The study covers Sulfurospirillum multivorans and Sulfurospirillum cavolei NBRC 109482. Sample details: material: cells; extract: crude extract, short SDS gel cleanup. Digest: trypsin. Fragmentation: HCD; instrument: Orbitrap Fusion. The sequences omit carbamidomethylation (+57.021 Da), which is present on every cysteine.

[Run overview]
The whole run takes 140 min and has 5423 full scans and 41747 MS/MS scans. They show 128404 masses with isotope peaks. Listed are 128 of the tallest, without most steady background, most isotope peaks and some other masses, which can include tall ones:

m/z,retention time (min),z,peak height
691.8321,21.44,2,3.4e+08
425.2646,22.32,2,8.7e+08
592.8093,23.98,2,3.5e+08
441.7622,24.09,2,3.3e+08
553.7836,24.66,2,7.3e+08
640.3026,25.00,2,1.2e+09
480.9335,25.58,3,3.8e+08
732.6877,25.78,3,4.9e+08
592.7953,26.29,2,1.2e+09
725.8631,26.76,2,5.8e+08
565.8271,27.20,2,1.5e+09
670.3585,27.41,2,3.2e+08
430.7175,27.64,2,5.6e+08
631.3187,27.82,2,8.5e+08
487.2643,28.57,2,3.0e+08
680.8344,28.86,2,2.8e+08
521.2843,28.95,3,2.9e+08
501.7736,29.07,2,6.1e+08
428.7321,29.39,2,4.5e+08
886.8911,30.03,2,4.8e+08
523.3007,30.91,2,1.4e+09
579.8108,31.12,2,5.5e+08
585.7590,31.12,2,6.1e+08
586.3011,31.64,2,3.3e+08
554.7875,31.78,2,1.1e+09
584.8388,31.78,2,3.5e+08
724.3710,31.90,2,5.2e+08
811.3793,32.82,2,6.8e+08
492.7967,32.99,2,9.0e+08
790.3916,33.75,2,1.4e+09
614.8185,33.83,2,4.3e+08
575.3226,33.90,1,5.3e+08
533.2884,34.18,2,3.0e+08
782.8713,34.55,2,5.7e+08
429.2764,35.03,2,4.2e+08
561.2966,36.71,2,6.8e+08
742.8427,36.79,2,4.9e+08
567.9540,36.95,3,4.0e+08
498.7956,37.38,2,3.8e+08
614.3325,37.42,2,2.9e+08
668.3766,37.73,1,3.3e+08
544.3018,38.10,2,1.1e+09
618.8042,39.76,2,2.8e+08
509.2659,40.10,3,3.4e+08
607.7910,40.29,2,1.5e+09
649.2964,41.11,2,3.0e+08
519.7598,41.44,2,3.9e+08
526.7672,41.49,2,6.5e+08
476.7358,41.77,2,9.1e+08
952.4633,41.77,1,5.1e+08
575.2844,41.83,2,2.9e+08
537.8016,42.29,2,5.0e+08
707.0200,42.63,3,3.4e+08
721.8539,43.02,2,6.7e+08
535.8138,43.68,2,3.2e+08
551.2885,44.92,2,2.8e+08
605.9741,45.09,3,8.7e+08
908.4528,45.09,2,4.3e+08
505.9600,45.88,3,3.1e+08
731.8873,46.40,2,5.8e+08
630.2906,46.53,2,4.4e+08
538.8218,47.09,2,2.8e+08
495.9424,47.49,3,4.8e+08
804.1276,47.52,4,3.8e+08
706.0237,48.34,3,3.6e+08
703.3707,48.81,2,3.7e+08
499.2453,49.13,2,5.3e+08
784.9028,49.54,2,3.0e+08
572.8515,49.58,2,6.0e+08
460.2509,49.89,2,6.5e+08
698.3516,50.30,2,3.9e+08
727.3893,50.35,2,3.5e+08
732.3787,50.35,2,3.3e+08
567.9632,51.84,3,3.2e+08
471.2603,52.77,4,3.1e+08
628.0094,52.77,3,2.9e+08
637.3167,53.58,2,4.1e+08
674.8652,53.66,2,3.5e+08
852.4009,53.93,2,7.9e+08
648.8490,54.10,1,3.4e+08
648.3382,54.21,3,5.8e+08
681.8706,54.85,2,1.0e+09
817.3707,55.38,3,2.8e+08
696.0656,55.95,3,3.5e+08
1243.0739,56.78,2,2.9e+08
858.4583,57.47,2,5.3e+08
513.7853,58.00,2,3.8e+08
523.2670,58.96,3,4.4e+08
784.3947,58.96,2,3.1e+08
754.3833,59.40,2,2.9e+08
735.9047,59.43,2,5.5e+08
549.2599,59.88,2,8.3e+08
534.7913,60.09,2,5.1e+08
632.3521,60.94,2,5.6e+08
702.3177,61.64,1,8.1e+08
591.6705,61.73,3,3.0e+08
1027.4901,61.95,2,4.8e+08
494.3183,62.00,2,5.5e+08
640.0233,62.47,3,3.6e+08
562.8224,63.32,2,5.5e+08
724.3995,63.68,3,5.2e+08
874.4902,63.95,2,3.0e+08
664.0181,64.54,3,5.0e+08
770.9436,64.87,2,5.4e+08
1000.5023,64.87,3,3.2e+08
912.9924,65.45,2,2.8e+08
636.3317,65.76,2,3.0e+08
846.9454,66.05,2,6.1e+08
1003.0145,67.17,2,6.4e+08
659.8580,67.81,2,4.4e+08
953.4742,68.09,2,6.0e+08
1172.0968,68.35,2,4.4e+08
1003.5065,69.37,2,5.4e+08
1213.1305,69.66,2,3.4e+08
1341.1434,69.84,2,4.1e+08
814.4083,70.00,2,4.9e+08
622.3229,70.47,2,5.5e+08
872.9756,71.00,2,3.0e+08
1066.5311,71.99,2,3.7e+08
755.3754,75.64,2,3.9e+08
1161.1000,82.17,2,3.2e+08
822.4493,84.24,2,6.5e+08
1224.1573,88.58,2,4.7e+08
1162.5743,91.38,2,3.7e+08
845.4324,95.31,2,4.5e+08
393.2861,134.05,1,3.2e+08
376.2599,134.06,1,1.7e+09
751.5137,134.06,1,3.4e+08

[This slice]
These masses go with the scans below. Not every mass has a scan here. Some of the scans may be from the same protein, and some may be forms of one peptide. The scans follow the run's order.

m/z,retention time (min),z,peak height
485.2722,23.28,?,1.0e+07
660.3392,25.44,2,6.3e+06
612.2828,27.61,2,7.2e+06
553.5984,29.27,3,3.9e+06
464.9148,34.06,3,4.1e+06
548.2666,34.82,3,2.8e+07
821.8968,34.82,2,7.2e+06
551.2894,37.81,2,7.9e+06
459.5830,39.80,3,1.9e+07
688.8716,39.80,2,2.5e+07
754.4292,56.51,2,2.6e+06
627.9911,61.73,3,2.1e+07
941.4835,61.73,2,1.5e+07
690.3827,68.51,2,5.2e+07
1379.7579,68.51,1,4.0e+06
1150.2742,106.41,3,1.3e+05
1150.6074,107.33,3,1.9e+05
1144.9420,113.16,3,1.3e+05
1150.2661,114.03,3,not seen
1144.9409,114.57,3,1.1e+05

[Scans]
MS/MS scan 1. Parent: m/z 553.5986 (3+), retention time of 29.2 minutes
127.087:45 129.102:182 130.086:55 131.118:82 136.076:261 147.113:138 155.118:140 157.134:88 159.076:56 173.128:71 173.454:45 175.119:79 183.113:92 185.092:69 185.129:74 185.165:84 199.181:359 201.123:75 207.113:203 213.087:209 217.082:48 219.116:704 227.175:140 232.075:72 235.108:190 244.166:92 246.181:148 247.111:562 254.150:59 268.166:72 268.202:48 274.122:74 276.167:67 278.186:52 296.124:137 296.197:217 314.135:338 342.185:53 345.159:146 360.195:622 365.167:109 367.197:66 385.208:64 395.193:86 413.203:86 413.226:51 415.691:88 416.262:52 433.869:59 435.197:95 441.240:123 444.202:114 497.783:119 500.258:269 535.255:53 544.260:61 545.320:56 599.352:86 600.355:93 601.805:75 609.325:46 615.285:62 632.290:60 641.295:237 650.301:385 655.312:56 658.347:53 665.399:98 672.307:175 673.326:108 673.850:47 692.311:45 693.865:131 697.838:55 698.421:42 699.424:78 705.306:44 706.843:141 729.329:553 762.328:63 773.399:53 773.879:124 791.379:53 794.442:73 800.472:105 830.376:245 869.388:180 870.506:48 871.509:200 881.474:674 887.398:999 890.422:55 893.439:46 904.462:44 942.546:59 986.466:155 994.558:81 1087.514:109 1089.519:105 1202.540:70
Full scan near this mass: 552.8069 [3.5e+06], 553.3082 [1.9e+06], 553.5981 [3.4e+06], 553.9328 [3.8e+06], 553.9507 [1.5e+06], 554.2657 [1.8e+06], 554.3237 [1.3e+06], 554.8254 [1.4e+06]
Labelled peaks:
ion	m/z
y1	175.12
y2	276.17
y3	413.23
y4	500.26
y5	615.29
y6	672.31
y7	729.33
y7++	365.17
y8	830.38
y8++	415.69
y9	887.40
y9++	444.20
y10	986.47
y11	1087.51
y11++	544.26
y12	1202.54
y13++	650.30
y13+++	433.87
y14++	706.84
b2	247.11
b3	360.20
b6	673.33
b14++	692.31
y9-H2O	869.39
y9-H2O++	435.20
y11-H2O++	535.26
y13-H2O++	641.30
y14-H2O++	697.84
b2-CH4SO	183.11
b3-CH4SO	296.20
b3-H2O	342.19
b6-CH4SO	609.33
b6-H2O	655.31
a2	219.12
internal GT	159.08
internal TV-CO	173.13
internal PD-CO	185.09
internal TV	201.12
internal PD	213.09
internal DT	217.08
internal PDT-H2O	296.12
internal PDT	314.14
internal PDTV	413.20
Proposed peptide: M(+15.99)VLPDTVGTGGDSHTR, 99%
Source protein: Aconitate hydratase B (acnB, A0AA86AM91)

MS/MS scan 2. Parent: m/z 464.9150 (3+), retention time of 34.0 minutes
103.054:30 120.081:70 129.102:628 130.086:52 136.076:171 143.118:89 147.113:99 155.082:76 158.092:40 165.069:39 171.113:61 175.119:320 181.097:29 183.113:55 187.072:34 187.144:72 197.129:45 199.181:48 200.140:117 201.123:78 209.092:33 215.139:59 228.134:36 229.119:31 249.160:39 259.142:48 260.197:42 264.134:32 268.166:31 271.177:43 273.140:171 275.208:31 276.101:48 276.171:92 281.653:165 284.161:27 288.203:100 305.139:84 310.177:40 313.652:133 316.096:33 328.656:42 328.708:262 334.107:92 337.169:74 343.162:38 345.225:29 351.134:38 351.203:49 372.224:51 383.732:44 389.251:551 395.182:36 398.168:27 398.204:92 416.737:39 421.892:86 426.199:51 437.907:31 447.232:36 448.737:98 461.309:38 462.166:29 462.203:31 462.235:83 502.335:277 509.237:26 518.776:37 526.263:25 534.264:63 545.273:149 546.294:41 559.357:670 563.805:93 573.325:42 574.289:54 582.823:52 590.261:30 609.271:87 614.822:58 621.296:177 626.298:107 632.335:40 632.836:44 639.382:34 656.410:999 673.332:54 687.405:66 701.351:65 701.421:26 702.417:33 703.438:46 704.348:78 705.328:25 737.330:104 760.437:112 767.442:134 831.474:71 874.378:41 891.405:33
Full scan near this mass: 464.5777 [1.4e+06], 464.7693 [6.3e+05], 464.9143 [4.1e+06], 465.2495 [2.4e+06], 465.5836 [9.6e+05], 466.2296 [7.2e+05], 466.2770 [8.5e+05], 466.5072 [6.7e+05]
Labelled peaks:
ion	m/z
y1	175.12
y2	288.20
y3	389.25
y4	502.34
y5	559.36
y6	656.41
y6++	328.71
b2	276.17
b4	462.24
b5	609.27
b5++	305.14
b6	737.33
b8	891.41
y1-NH3	158.09
y2-NH3	271.18
y3-NH3	372.22
y6-NH3	639.38
y7-NH3	767.44
y7-H2O++	383.73
y11-NH3++	614.82
b2-NH3	259.14
b5-CH4SO	545.27
b6-CH4SO	673.33
b8-NH3	874.38
internal GI-CO	143.12
internal PG	155.08
internal GI	171.11
internal GE	187.07
internal IT-CO	187.14
internal IT-H2O	197.13
internal IT	215.14
internal PGI	268.17
internal M(+15.99)Q	276.10
internal GEM(+15.99)-H2O	316.10
internal GEM(+15.99)	334.11
internal GEM(+15.99)Q	462.17
internal KGEM(+15.99)	462.20
immonium F	120.08
Proposed peptide: FKGEM(+15.99)QPGITLR, 98%
Source protein: Aconitate hydratase B (acnB, A0AA86AM91)

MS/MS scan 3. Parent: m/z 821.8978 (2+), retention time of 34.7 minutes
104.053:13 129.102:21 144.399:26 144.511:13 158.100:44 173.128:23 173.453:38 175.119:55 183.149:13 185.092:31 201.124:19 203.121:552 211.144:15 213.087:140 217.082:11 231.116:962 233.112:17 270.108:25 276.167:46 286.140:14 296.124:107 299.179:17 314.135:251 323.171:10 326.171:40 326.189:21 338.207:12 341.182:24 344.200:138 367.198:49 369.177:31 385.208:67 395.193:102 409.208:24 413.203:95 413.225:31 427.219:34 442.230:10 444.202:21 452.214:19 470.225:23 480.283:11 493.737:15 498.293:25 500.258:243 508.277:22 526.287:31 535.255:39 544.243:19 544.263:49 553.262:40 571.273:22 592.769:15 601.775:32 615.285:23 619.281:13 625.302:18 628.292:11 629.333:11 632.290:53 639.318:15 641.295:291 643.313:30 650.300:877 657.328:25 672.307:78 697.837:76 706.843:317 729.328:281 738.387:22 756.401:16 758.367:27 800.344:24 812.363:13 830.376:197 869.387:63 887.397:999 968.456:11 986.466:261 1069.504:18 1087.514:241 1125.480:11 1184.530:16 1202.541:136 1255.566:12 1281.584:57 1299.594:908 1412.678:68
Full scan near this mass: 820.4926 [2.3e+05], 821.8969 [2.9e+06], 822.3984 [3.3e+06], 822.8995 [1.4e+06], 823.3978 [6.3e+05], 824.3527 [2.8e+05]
Against scan 1, this peptide measures about 15.99 Da lighter. Recurring here: that scan's y9, y9++, y10, y11, y11++, y12, y13++ and y14++. Moved by the same mass: that scan's b2 to 231.12, b3 to 344.20, b6 to 657.33.
Labelled peaks:
ion	m/z
y1	175.12
y2	276.17
y3	413.23
y4	500.26
y5	615.29
y6	672.31
y7	729.33
y8	830.38
y9	887.40
y9++	444.20
y10	986.47
y10++	493.74
y11	1087.51
y11++	544.26
y12	1202.54
y12++	601.78
y13	1299.59
y13++	650.30
y14	1412.68
y14++	706.84
b2	231.12
b3	344.20
b6	657.33
b7	756.40
y8-H2O	812.36
y9-H2O	869.39
y10-H2O	968.46
y11-H2O	1069.50
y11-H2O++	535.26
y12-H2O	1184.53
y12-H2O++	592.77
y13-H2O	1281.58
y13-H2O++	641.30
y14-H2O++	697.84
b3-H2O	326.19
b6-H2O	639.32
b7-H2O	738.39
a2	203.12
a6	629.33
internal TV-CO	173.13
internal LP-CO	183.15
internal PD-CO	185.09
internal TV	201.12
internal LP	211.14
internal PD	213.09
internal DT	217.08
internal PDT-H2O	296.12
internal PDT	314.14
internal LPD	326.17
internal PDTV	413.20
internal LPDT	427.22
internal PDTVG	470.23
internal PDTVGT	571.27
immonium M	104.05
Proposed peptide: MVLPDTVGTGGDSHTR, 99%
Source protein: Aconitate hydratase B (acnB, A0AA86AM91)

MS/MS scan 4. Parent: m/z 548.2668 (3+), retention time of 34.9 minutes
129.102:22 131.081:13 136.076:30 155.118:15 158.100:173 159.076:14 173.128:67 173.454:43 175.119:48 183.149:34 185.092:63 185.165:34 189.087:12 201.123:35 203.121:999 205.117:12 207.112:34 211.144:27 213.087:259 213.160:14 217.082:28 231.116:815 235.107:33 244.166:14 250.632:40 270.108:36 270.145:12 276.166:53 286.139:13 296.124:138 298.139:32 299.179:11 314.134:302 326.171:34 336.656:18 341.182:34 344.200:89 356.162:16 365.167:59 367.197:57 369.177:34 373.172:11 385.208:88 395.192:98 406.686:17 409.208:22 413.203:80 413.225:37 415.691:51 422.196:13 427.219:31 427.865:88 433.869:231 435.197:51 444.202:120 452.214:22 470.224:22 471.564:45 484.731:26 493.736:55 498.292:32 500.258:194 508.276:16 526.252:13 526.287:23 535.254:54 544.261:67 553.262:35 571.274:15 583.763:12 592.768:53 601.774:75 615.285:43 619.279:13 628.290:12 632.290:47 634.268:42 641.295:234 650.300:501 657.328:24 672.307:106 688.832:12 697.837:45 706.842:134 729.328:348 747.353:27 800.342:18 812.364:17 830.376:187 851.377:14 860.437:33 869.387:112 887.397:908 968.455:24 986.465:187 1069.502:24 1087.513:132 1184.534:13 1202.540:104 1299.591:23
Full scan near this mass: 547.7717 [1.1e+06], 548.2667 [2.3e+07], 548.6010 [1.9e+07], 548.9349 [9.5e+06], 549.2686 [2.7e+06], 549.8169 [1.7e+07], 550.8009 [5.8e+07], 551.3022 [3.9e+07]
Same neutral mass as scan 3, at another charge and at about the same time. The peaks in common include scan 3's y10++, y11, y11++, y12, y12++, y13, y13++ and y14++.
Labelled peaks:
ion	m/z
y1	175.12
y2	276.17
y3	413.23
y4	500.26
y4++	250.63
y5	615.29
y6	672.31
y6++	336.66
y7	729.33
y7++	365.17
y8	830.38
y8++	415.69
y9	887.40
y9++	444.20
y10	986.47
y10++	493.74
y11	1087.51
y11++	544.26
y12	1202.54
y12++	601.77
y13	1299.59
y13++	650.30
y13+++	433.87
y14++	706.84
y14+++	471.56
b2	231.12
b3	344.20
b6	657.33
y7-H2O++	356.16
y8-H2O	812.36
y8-H2O++	406.69
y9-H2O	869.39
y9-H2O++	435.20
y10-H2O	968.46
y10-H2O++	484.73
y11-H2O	1069.50
y11-H2O++	535.25
y12-H2O	1184.53
y12-H2O++	592.77
y13-H2O++	641.30
y14-H2O++	697.84
a2	203.12
internal GT-CO	131.08
internal GT	159.08
internal TV-CO	173.13
internal LP-CO	183.15
internal PD-CO	185.09
internal VL-CO	185.17
internal DT-CO	189.09
internal TV	201.12
internal LP	211.14
internal PD	213.09
internal VL	213.16
internal DT	217.08
internal PDT-H2O	296.12
internal PDT	314.13
internal LPD	326.17
internal DTVG	373.17
internal PDTV	413.20
internal LPDT	427.22
internal PDTVG	470.22
internal PDTVGT	571.27
Proposed peptide: MVLPDTVGTGGDSHTR, 99%
Source protein: Aconitate hydratase B (acnB, A0AA86AM91)

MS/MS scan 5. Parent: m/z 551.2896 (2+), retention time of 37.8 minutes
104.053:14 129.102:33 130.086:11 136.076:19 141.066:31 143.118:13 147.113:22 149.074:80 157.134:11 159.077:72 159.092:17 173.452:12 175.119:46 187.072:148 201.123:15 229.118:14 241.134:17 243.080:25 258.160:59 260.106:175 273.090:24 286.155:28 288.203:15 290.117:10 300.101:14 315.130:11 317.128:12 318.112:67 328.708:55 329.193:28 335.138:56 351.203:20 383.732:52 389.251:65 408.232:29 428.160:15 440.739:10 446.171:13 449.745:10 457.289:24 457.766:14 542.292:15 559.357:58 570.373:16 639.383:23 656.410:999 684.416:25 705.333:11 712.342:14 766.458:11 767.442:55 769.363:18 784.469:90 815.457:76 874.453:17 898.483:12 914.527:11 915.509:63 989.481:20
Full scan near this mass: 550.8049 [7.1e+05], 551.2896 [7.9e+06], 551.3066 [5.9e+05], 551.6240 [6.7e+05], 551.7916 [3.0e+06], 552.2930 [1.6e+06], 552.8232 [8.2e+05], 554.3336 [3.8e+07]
Relative to scan 2, the neutral mass is about 291.16 Da lighter. The peaks in common include that scan's y1, y2, y3, y5, y6 and y6++. Shifted by that mass: scan 2's b5 to 318.11 (b3 here), b6 to 446.17 (b4 here).
Labelled peaks:
ion	m/z
y1	175.12
y2	288.20
y3	389.25
y5	559.36
y6	656.41
y6++	328.71
y7	784.47
y8	915.51
b2	187.07
b3	318.11
b4	446.17
y6-NH3	639.38
y7-H2O	766.46
y7-NH3	767.44
y7-H2O++	383.73
y8-NH3	898.48
y8-NH3++	449.75
b3-H2O	300.10
b4-H2O	428.16
a2	159.08
a3	290.12
internal MQ	260.11
immonium M	104.05
Proposed peptide: GEMQPGITLR, 99%
Source protein: Aconitate hydratase B (acnB, A0AA86AM91)
Another precursor seems to contribute: WVMNIKPGR, charge 2, m/z 550.81; its peaks: b2 286.16, y3 329.19, y4 457.29, y5 570.37, y6 684.42, y7 815.46, y8 914.53

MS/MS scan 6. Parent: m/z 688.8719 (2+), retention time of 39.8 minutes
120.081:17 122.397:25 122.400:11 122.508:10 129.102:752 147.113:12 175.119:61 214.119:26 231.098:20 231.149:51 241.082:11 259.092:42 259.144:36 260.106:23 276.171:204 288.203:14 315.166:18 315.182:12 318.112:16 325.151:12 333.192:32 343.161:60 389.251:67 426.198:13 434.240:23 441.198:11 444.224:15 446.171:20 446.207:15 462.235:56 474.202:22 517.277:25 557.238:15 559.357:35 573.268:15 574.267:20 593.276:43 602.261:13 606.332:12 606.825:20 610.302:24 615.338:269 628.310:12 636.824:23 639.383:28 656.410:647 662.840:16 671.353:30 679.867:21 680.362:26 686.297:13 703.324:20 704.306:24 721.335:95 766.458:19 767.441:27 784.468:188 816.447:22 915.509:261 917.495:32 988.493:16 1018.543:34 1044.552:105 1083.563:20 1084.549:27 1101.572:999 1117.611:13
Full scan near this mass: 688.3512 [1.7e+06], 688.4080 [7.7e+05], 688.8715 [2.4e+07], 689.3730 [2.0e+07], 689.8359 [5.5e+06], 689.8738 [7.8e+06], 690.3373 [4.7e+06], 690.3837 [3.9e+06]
Relative to scan 2, the neutral mass is about 15.99 Da lighter. Recurring here: scan 2's b2, b4, y1, y2, y3, y5 and y6. Shifted by that mass: that scan's b5 to 593.28, b6 to 721.34.
Labelled peaks:
ion	m/z
y1	175.12
y2	288.20
y3	389.25
y5	559.36
y6	656.41
y7	784.47
y8	915.51
y9	1044.55
y10	1101.57
y11++	615.34
b2	276.17
b3	333.19
b4	462.24
b5	593.28
b6	721.34
b9	988.49
y6-NH3	639.38
y7-H2O	766.46
y7-NH3	767.44
y10-H2O	1083.56
y10-NH3	1084.55
y11-H2O++	606.33
y11-NH3++	606.83
b2-NH3	259.14
b3-H2O	315.18
b4-H2O	444.22
b6-H2O	703.32
b6-NH3	704.31
a4	434.24
precursor-H2O++	679.87
precursor-NH3++	680.36
internal MQ	260.11
internal KGE	315.17
internal GEM	318.11
internal GEMQ	446.17
internal KGEM	446.21
immonium F	120.08
Proposed peptide: FKGEMQPGITLR, 99%
Source protein: Aconitate hydratase B (acnB, A0AA86AM91)

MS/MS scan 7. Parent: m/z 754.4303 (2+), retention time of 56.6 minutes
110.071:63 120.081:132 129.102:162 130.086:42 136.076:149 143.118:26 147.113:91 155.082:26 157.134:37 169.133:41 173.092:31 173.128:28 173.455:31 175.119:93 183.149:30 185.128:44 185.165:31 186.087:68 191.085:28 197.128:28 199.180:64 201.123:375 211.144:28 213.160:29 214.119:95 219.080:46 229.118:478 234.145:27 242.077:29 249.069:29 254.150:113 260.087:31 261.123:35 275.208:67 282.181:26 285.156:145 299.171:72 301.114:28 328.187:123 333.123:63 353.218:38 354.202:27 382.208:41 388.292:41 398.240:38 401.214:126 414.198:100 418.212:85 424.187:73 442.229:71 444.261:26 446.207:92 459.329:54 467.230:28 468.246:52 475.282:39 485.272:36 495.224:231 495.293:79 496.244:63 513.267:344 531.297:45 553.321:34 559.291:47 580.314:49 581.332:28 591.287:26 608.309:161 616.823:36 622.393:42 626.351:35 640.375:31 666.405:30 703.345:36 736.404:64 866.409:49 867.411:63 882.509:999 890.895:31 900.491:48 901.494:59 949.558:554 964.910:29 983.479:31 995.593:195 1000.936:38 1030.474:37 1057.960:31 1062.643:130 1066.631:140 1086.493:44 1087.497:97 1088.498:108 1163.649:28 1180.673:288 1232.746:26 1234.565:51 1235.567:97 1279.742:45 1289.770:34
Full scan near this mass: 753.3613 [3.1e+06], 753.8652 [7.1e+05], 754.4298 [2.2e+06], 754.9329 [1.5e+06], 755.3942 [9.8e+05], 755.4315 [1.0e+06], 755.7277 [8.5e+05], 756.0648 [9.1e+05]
Labelled peaks:
ion	m/z
y1	147.11
y2	275.21
y3	388.29
y4	459.33
y5	622.39
y7	882.51
y8	995.59
y9	1066.63
y10	1180.67
y11	1279.74
y11++	640.38
b2	229.12
b3	328.19
b4	442.23
b5	513.27
b6	626.35
y1-H2O	129.10
y1-NH3	130.09
y10-NH3	1163.65
b5-NH3	496.24
a2	201.12
a5	485.27
internal AI-CO	157.13
internal IP-CO	183.15
internal AI	185.13
internal LV-CO	185.17
internal NA	186.09
internal IP	211.14
internal LV	213.16
internal VN	214.12
internal PY	261.12
internal AIP	282.18
internal VNA	285.16
internal NAI	299.17
internal LVNA	398.24
internal PYY	424.19
internal PYYA	495.22
internal PYYAI	608.31
internal PYYAIK	736.40
immonium Y	136.08
Proposed peptide: DLVNAIPYYAIKK, 99%
Source protein: Aconitate hydratase B (acnB, A0AA86AM91)

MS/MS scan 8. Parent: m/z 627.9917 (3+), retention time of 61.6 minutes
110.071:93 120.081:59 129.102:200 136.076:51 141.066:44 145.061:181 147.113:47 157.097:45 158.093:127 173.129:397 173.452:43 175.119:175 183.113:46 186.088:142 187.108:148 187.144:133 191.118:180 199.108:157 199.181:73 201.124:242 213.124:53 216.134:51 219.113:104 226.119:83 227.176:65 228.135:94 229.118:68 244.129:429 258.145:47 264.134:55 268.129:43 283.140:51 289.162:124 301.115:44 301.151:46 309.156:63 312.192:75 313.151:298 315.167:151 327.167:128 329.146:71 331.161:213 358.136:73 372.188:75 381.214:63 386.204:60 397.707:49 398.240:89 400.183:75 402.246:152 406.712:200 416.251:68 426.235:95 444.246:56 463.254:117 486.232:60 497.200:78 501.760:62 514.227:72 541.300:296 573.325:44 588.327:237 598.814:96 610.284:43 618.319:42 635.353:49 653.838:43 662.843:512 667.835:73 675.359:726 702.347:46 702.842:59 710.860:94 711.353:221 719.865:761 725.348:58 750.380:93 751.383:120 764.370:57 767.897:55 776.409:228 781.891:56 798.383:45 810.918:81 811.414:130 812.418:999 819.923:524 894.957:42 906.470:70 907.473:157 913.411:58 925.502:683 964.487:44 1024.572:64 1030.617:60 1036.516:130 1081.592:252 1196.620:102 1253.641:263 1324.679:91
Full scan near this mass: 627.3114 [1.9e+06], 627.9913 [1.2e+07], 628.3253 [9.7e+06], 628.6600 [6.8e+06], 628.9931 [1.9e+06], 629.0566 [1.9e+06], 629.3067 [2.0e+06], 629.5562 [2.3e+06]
Labelled peaks:
ion	m/z
y1	175.12
y2	289.16
y3	402.25
y4	588.33
y5	675.36
y6	812.42
y6++	406.71
y7	925.50
y7++	463.25
y8	1024.57
y9	1081.59
y9++	541.30
y10	1196.62
y10++	598.81
y11	1253.64
y12	1324.68
y12++	662.84
y13++	719.87
y14++	776.41
y15++	819.92
b2	145.06
b3	244.13
b4	331.16
b5	444.25
y1-NH3	158.09
y6-H2O++	397.71
y11-H2O++	618.32
y12-H2O++	653.84
y13-H2O++	710.86
y13-NH3++	711.35
y14-NH3++	767.90
y15-H2O++	810.92
y15-NH3++	811.41
b3-H2O	226.12
b4-H2O	313.15
b5-H2O	426.24
a3	216.13
a5	416.25
internal GV-CO	129.10
internal GV	157.10
internal SL-CO	173.13
internal SL-H2O	183.11
internal NA	186.09
internal VS	187.11
internal SL	201.12
internal LN	228.14
internal AGDG	301.12
internal SLN	315.17
internal GDGV	329.15
internal NAGD	358.14
internal SLNA	386.20
immonium H	110.07
Proposed peptide: SGVSLNAGDGVIHSWLNR, 99%
Source protein: Aconitate hydratase B (acnB, A0AA86AM91)

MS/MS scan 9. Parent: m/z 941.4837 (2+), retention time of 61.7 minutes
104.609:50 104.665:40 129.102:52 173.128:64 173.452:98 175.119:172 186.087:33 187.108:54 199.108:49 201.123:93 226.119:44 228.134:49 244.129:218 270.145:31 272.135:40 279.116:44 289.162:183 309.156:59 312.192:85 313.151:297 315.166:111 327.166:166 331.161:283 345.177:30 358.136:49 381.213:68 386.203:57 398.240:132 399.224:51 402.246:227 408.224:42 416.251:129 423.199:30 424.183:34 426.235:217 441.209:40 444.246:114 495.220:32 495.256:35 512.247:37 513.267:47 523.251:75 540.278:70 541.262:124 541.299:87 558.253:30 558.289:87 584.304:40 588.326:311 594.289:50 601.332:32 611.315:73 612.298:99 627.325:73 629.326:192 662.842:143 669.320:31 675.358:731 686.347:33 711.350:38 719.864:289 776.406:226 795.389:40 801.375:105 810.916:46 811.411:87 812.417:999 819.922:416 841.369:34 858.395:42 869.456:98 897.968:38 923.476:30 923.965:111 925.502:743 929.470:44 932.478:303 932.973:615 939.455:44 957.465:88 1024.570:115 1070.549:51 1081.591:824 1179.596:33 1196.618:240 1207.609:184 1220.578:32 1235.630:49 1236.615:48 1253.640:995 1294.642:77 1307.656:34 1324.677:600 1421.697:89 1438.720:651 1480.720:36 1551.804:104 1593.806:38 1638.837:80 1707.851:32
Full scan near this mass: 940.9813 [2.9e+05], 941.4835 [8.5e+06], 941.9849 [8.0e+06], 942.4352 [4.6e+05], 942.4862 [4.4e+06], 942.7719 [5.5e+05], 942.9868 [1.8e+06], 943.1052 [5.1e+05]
Same neutral mass as scan 8, in a different charge state and at about the same time. Shared peaks include that scan's y9++, y10, y11, y12, y12++, y13++, y14++ and y15++.
Labelled peaks:
ion	m/z
y1	175.12
y2	289.16
y3	402.25
y4	588.33
y5	675.36
y6	812.42
y7	925.50
y8	1024.57
y9	1081.59
y9++	541.30
y10	1196.62
y11	1253.64
y11++	627.33
y12	1324.68
y12++	662.84
y13	1438.72
y13++	719.86
y14	1551.80
y14++	776.41
y15	1638.84
y15++	819.92
y16++	869.46
y17++	897.97
b3	244.13
b4	331.16
b5	444.25
b6	558.29
b7	629.33
b8	686.35
b9	801.38
b10	858.40
b11	957.47
b12	1070.55
b13	1207.61
b14	1294.64
b15	1480.72
b16	1593.81
b17	1707.85
y2-NH3	272.14
y6-NH3	795.39
y10-NH3	1179.60
y11-H2O	1235.63
y11-NH3	1236.62
y12-NH3	1307.66
y13-NH3	1421.70
y13-NH3++	711.35
y15-H2O++	810.92
y15-NH3++	811.41
b3-H2O	226.12
b4-H2O	313.15
b5-H2O	426.24
b6-H2O	540.28
b6-NH3	541.26
b7-H2O	611.32
b7-NH3	612.30
b8-NH3	669.32
b10-NH3	841.37
b11-H2O	939.46
a5	416.25
a7	601.33
a11	929.47
precursor-H2O++	932.48
precursor-NH3++	932.97
internal SL-CO	173.13
internal NA	186.09
internal VS	187.11
internal SL	201.12
internal LN	228.13
internal SLN	315.17
internal NAGD	358.14
internal SLNA	386.20
Proposed peptide: SGVSLNAGDGVIHSWLNR, 99%
Source protein: Aconitate hydratase B (acnB, A0AA86AM91)

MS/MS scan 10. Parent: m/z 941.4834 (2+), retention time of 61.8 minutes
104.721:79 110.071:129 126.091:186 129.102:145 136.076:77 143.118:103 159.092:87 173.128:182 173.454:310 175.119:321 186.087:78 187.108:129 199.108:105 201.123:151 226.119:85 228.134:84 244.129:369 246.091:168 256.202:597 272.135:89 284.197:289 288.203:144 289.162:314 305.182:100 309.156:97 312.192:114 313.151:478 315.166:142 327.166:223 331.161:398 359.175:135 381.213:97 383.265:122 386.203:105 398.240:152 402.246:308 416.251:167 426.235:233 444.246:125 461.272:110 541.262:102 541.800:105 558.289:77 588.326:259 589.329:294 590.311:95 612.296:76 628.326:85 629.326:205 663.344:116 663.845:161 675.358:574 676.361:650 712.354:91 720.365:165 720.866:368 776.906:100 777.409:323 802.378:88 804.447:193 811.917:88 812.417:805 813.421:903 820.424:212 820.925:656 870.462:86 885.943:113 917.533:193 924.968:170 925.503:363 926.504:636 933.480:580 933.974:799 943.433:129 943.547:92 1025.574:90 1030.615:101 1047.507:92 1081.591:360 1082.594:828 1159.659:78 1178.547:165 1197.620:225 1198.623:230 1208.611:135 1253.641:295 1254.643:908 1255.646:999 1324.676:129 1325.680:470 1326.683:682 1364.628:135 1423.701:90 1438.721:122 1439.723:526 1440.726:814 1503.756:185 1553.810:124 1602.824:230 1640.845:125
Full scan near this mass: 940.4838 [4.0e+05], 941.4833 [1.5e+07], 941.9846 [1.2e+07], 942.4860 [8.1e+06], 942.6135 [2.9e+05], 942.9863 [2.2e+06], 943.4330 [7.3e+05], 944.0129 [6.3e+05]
The same precursor as scan 9 and at about the same time. Recurring here: that scan's y4, y5, y6, y7, y9, y11, y12 and y13.
Labelled peaks:
ion	m/z
y1	175.12
y2	289.16
y3	402.25
y4	588.33
y5	675.36
y6	812.42
y7	925.50
y9	1081.59
y11	1253.64
y12	1324.68
y13	1438.72
b3	244.13
b4	331.16
b5	444.25
b6	558.29
b7	629.33
y2-NH3	272.14
b3-H2O	226.12
b4-H2O	313.15
b5-H2O	426.24
b6-NH3	541.26
b7-NH3	612.30
a5	416.25
internal SLN	315.17
internal SLNA	386.20
immonium H	110.07
immonium W	159.09
Proposed peptide: SGVSLNAGDGVIHSWLNR, 99%
Source protein: Aconitate hydratase B (acnB, A0AA86AM91)

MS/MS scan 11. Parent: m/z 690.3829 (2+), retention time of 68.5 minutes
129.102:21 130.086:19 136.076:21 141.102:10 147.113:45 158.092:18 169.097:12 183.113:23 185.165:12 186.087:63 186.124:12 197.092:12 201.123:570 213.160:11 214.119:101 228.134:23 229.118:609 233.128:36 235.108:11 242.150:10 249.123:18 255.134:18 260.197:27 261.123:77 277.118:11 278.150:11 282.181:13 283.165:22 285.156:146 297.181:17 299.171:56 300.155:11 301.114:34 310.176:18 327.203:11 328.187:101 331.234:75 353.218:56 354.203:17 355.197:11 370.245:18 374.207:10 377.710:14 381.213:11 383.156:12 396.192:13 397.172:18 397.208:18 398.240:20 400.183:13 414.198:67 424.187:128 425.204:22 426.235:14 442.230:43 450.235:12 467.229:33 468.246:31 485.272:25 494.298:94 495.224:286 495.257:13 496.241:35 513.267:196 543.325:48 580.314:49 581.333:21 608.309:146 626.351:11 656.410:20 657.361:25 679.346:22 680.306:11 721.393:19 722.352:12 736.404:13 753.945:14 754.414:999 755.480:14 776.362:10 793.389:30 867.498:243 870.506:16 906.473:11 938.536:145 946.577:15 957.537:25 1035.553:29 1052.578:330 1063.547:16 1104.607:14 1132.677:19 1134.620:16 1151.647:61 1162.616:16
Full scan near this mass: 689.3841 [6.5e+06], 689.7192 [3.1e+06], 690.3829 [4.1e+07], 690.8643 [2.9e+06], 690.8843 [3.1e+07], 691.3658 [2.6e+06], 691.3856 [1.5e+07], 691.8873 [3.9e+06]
Relative to scan 7, this peptide measures about 128.09 Da lighter. The peaks in common include that scan's b2, b3, b4, b5, b6 and y1. Moved by the same mass: scan 7's y3 to 260.20 (y2 here), y4 to 331.23 (y3 here), y5 to 494.30 (y4 here), y7 to 754.41 (y6 here), y8 to 867.50 (y7 here).
Labelled peaks:
ion	m/z
y1	147.11
y2	260.20
y3	331.23
y4	494.30
y5	657.36
y6	754.41
y6++	377.71
y7	867.50
y8	938.54
y9	1052.58
y10	1151.65
b2	229.12
b3	328.19
b4	442.23
b5	513.27
b6	626.35
y1-H2O	129.10
y1-NH3	130.09
y9-NH3	1035.55
y10-NH3	1134.62
b3-H2O	310.18
b4-NH3	425.20
b5-H2O	495.26
b5-NH3	496.24
a2	201.12
a5	485.27
internal NA-CO	158.09
internal LV-CO	185.17
internal NA	186.09
internal VN-CO	186.12
internal LV	213.16
internal VN	214.12
internal PY-CO	233.13
internal YA	235.11
internal PY	261.12
internal AIP	282.18
internal VNA	285.16
internal NAI	299.17
internal LVN	327.20
internal IPY	374.21
internal LVNA	398.24
internal PYY	424.19
internal PYYA	495.22
internal PYYAI	608.31
immonium Y	136.08
Proposed peptide: DLVNAIPYYAIK, 99%
Source protein: Aconitate hydratase B (acnB, A0AA86AM91)

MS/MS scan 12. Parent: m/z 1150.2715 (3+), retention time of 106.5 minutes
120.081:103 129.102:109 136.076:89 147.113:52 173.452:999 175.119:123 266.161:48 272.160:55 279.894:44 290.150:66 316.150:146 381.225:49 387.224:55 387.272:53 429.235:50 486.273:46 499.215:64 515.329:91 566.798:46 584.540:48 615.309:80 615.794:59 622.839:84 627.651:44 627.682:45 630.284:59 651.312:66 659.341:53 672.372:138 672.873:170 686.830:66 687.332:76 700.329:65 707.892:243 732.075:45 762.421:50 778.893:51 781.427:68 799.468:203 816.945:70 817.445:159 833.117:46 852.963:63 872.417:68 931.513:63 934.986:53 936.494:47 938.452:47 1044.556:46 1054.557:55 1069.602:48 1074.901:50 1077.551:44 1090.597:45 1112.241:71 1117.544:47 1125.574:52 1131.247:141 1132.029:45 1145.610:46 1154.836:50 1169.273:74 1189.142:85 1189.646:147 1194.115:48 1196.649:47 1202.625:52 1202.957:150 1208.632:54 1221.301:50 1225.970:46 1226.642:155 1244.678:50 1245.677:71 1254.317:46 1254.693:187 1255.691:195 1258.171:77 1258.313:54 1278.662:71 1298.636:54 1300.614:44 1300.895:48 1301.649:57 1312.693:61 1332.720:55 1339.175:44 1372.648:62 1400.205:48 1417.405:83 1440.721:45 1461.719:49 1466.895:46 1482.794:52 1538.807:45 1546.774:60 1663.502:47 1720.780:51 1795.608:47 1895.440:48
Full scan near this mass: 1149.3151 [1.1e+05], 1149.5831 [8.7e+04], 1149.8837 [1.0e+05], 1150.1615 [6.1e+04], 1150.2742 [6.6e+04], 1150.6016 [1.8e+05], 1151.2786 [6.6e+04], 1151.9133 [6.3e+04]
Labelled peaks:
ion	m/z
y1	175.12
y3	387.27
y7	799.47
y9	1044.56
y11	1254.69
b7	762.42
b13	1244.68
immonium F	120.08
b13 isotope	1245.68
y11 isotope	1255.69
Proposed peptide: FPIGISFPAGSGLVAFAAVTGSM(+15.99)PLNMPESVLVR, 60%
Source protein: Aconitate hydratase B (acnB, A0AA86AM91), if the peptide is right

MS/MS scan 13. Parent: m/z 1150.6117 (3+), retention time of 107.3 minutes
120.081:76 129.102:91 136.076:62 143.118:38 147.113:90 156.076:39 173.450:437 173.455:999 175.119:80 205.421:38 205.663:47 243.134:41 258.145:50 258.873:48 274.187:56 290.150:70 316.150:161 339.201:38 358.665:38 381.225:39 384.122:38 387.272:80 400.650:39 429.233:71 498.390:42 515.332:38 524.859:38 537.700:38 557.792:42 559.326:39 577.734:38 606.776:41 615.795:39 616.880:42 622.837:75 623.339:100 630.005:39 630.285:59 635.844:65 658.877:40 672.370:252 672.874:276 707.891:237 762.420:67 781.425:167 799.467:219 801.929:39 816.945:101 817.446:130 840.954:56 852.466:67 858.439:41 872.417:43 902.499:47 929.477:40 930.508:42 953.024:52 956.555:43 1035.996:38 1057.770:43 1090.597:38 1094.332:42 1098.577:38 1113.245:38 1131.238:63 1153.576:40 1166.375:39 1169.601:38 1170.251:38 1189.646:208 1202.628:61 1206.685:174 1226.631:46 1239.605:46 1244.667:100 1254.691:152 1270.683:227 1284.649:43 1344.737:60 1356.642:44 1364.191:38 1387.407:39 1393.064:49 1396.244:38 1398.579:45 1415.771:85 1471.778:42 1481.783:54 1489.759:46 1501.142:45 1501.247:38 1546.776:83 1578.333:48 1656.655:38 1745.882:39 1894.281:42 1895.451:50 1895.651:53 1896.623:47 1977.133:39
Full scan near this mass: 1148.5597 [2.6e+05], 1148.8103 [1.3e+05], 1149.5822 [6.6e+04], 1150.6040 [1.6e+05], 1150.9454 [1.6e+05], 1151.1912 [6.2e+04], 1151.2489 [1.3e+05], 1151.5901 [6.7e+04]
Labelled peaks:
ion	m/z
y1	175.12
y2	274.19
y3	387.27
y7	799.47
y11	1270.68
y11++	635.84
y16	1745.88
b7	762.42
b9	930.51
b13	1244.67
y8-NH3	929.48
y11-CH4SO	1206.69
y14-CH4SO	1481.78
immonium F	120.08
Proposed peptide: FPIGISFPAGSGLVAFAAVTGSMPLNM(+15.99)PESVLVR at M+1, 85%
Source protein: Aconitate hydratase B (acnB, A0AA86AM91)

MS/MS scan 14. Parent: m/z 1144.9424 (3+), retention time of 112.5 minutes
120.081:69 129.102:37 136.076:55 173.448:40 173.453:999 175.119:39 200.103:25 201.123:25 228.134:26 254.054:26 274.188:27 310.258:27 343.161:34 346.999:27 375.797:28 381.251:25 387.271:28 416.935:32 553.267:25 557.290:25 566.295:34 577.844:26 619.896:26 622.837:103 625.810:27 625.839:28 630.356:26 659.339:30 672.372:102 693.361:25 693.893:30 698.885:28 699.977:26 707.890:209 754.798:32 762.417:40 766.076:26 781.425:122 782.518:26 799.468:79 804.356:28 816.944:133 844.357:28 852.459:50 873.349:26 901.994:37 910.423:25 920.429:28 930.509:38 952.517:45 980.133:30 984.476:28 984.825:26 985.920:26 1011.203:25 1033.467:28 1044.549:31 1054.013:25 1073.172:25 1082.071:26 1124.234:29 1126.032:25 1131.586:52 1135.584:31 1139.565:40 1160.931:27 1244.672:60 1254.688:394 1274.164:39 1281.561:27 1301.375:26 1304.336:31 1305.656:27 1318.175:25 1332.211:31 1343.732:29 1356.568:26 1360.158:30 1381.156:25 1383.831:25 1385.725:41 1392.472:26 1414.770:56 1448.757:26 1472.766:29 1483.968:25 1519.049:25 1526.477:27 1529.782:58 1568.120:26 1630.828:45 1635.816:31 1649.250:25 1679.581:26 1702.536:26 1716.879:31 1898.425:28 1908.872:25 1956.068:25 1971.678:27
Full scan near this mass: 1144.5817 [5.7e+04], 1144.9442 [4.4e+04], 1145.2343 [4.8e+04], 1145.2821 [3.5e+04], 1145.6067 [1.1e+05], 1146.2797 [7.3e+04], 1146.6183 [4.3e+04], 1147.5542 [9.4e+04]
Labelled peaks:
ion	m/z
y1	175.12
y2	274.19
y3	387.27
y7	799.47
y9	1044.55
y11	1254.69
y12	1385.73
y12++	693.36
y13	1472.77
y14	1529.78
y15	1630.83
b7	762.42
b9	930.51
b12	1131.59
b13	1244.67
b14	1343.73
b15	1414.77
internal PIGI	381.25
immonium F	120.08
Proposed peptide: FPIGISFPAGSGLVAFAAVTGSMPLNMPESVLVR, 80% / PFIGISFPAGSGLVAFAAVTGSMPLNMPESVLVR, 10%
The order of two neighbouring residues is in doubt.
Source protein: Aconitate hydratase B (acnB, A0AA86AM91), if the peptide is right

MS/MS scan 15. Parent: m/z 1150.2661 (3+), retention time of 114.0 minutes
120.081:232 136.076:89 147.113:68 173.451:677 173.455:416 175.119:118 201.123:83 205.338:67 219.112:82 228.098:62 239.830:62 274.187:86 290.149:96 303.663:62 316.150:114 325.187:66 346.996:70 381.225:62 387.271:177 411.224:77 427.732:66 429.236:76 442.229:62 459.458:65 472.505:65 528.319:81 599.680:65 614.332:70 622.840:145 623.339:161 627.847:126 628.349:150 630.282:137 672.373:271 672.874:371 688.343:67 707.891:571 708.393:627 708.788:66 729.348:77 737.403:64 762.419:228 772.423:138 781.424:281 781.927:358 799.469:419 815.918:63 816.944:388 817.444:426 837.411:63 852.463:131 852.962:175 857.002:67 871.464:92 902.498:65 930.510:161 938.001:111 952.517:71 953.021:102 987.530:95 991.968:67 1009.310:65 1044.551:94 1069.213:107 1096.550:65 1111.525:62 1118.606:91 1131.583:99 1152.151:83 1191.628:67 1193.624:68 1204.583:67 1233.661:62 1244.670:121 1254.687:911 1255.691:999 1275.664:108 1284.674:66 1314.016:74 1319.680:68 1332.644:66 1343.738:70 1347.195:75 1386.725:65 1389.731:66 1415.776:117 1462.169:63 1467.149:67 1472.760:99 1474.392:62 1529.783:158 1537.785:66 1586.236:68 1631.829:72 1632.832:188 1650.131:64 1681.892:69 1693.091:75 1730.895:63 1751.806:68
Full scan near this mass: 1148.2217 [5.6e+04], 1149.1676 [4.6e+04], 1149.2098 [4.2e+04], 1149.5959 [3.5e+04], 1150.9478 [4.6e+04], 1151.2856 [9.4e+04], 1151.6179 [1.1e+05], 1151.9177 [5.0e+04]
Labelled peaks:
ion	m/z
y1	175.12
y2	274.19
y3	387.27
y7	799.47
y9	1044.55
y11	1254.69
y11++	627.85
b5	528.32
b7	762.42
b9	930.51
b10	987.53
b12	1131.58
b13	1244.67
b14	1343.74
y16-CH4SO	1681.89
y31-NH3++	1537.79
internal AFA	290.15
internal ESV	316.15
internal PLN	325.19
internal ESVL	429.24
immonium F	120.08
y11++ isotope	628.35
y11 isotope	1255.69
Proposed peptide: FPIGISFPAGSGLVAFAAVTGSM(+15.99)PLNMPESVLVR, 90%
Source protein: Aconitate hydratase B (acnB, A0AA86AM91)

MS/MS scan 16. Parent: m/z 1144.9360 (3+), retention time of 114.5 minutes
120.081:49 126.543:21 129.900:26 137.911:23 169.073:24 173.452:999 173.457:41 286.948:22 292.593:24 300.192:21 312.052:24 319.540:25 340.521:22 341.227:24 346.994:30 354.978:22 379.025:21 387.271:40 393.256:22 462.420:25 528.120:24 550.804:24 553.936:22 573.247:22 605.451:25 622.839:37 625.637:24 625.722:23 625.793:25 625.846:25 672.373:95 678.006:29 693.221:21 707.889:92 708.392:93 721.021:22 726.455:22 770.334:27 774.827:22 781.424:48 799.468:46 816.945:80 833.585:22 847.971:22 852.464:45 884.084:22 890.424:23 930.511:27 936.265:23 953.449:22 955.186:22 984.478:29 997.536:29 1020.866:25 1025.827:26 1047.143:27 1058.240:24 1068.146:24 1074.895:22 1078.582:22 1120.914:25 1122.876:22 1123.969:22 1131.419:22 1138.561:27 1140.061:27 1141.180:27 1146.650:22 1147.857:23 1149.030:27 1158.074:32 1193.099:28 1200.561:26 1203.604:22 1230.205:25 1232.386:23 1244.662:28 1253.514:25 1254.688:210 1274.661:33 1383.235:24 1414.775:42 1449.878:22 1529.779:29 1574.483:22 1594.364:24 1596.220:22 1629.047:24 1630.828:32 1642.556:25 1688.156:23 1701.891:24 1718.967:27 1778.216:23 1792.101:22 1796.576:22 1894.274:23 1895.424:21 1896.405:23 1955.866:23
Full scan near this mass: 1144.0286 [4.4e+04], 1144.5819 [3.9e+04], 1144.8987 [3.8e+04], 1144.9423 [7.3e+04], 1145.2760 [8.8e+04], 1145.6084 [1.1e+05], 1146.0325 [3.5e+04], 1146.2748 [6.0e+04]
Relative to scan 15, this peptide measures about 15.99 Da lighter. Shared peaks include that scan's b9, b13, y3, y7 and y11.
Labelled peaks:
ion	m/z
y3	387.27
y7	799.47
y11	1254.69
y14	1529.78
y15	1630.83
b9	930.51
b13	1244.66
b15	1414.78
immonium F	120.08
Proposed peptide: FPIGISFPAGSGLVAFAAVTGSMPLNMPESVLVR, 60%
Source protein: Aconitate hydratase B (acnB, A0AA86AM91), if the peptide is right

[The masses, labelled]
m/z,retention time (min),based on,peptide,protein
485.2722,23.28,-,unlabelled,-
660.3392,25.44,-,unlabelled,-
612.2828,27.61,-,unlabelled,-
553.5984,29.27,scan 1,M(+15.99)VLPDTVGTGGDSHTR,acnB
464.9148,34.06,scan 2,FKGEM(+15.99)QPGITLR,acnB
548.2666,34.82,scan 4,MVLPDTVGTGGDSHTR,acnB
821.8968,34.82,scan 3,MVLPDTVGTGGDSHTR,acnB
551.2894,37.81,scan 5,GEMQPGITLR,acnB
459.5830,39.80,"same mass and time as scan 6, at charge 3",FKGEMQPGITLR,acnB
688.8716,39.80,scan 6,FKGEMQPGITLR,acnB
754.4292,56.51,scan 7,DLVNAIPYYAIKK,acnB
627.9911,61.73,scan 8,SGVSLNAGDGVIHSWLNR,acnB
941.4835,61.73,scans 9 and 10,SGVSLNAGDGVIHSWLNR,acnB
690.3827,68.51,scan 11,DLVNAIPYYAIK,acnB
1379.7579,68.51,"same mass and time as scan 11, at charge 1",DLVNAIPYYAIK,acnB
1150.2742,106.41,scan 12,FPIGISFPAGSGLVAFAAVTGSM(+15.99)PLNMPESVLVR (uncertain),"acnB, if the peptide is right"
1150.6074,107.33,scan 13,FPIGISFPAGSGLVAFAAVTGSMPLNM(+15.99)PESVLVR at M+1,acnB
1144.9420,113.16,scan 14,FPIGISFPAGSGLVAFAAVTGSMPLNMPESVLVR (uncertain),"acnB, if the peptide is right"
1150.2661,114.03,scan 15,FPIGISFPAGSGLVAFAAVTGSM(+15.99)PLNMPESVLVR,acnB
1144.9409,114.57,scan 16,FPIGISFPAGSGLVAFAAVTGSMPLNMPESVLVR (uncertain),"acnB, if the peptide is right"

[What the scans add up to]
- Scans 1, 2, 3, 4, 5, 6, 7, 8, 9, 10, 11, 13 and 15: 7 peptides of Aconitate hydratase B (acnB, A0AA86AM91). These scans cover residues 459-551 of its 852 residues. Scans 12, 14 and 16 may belong here too.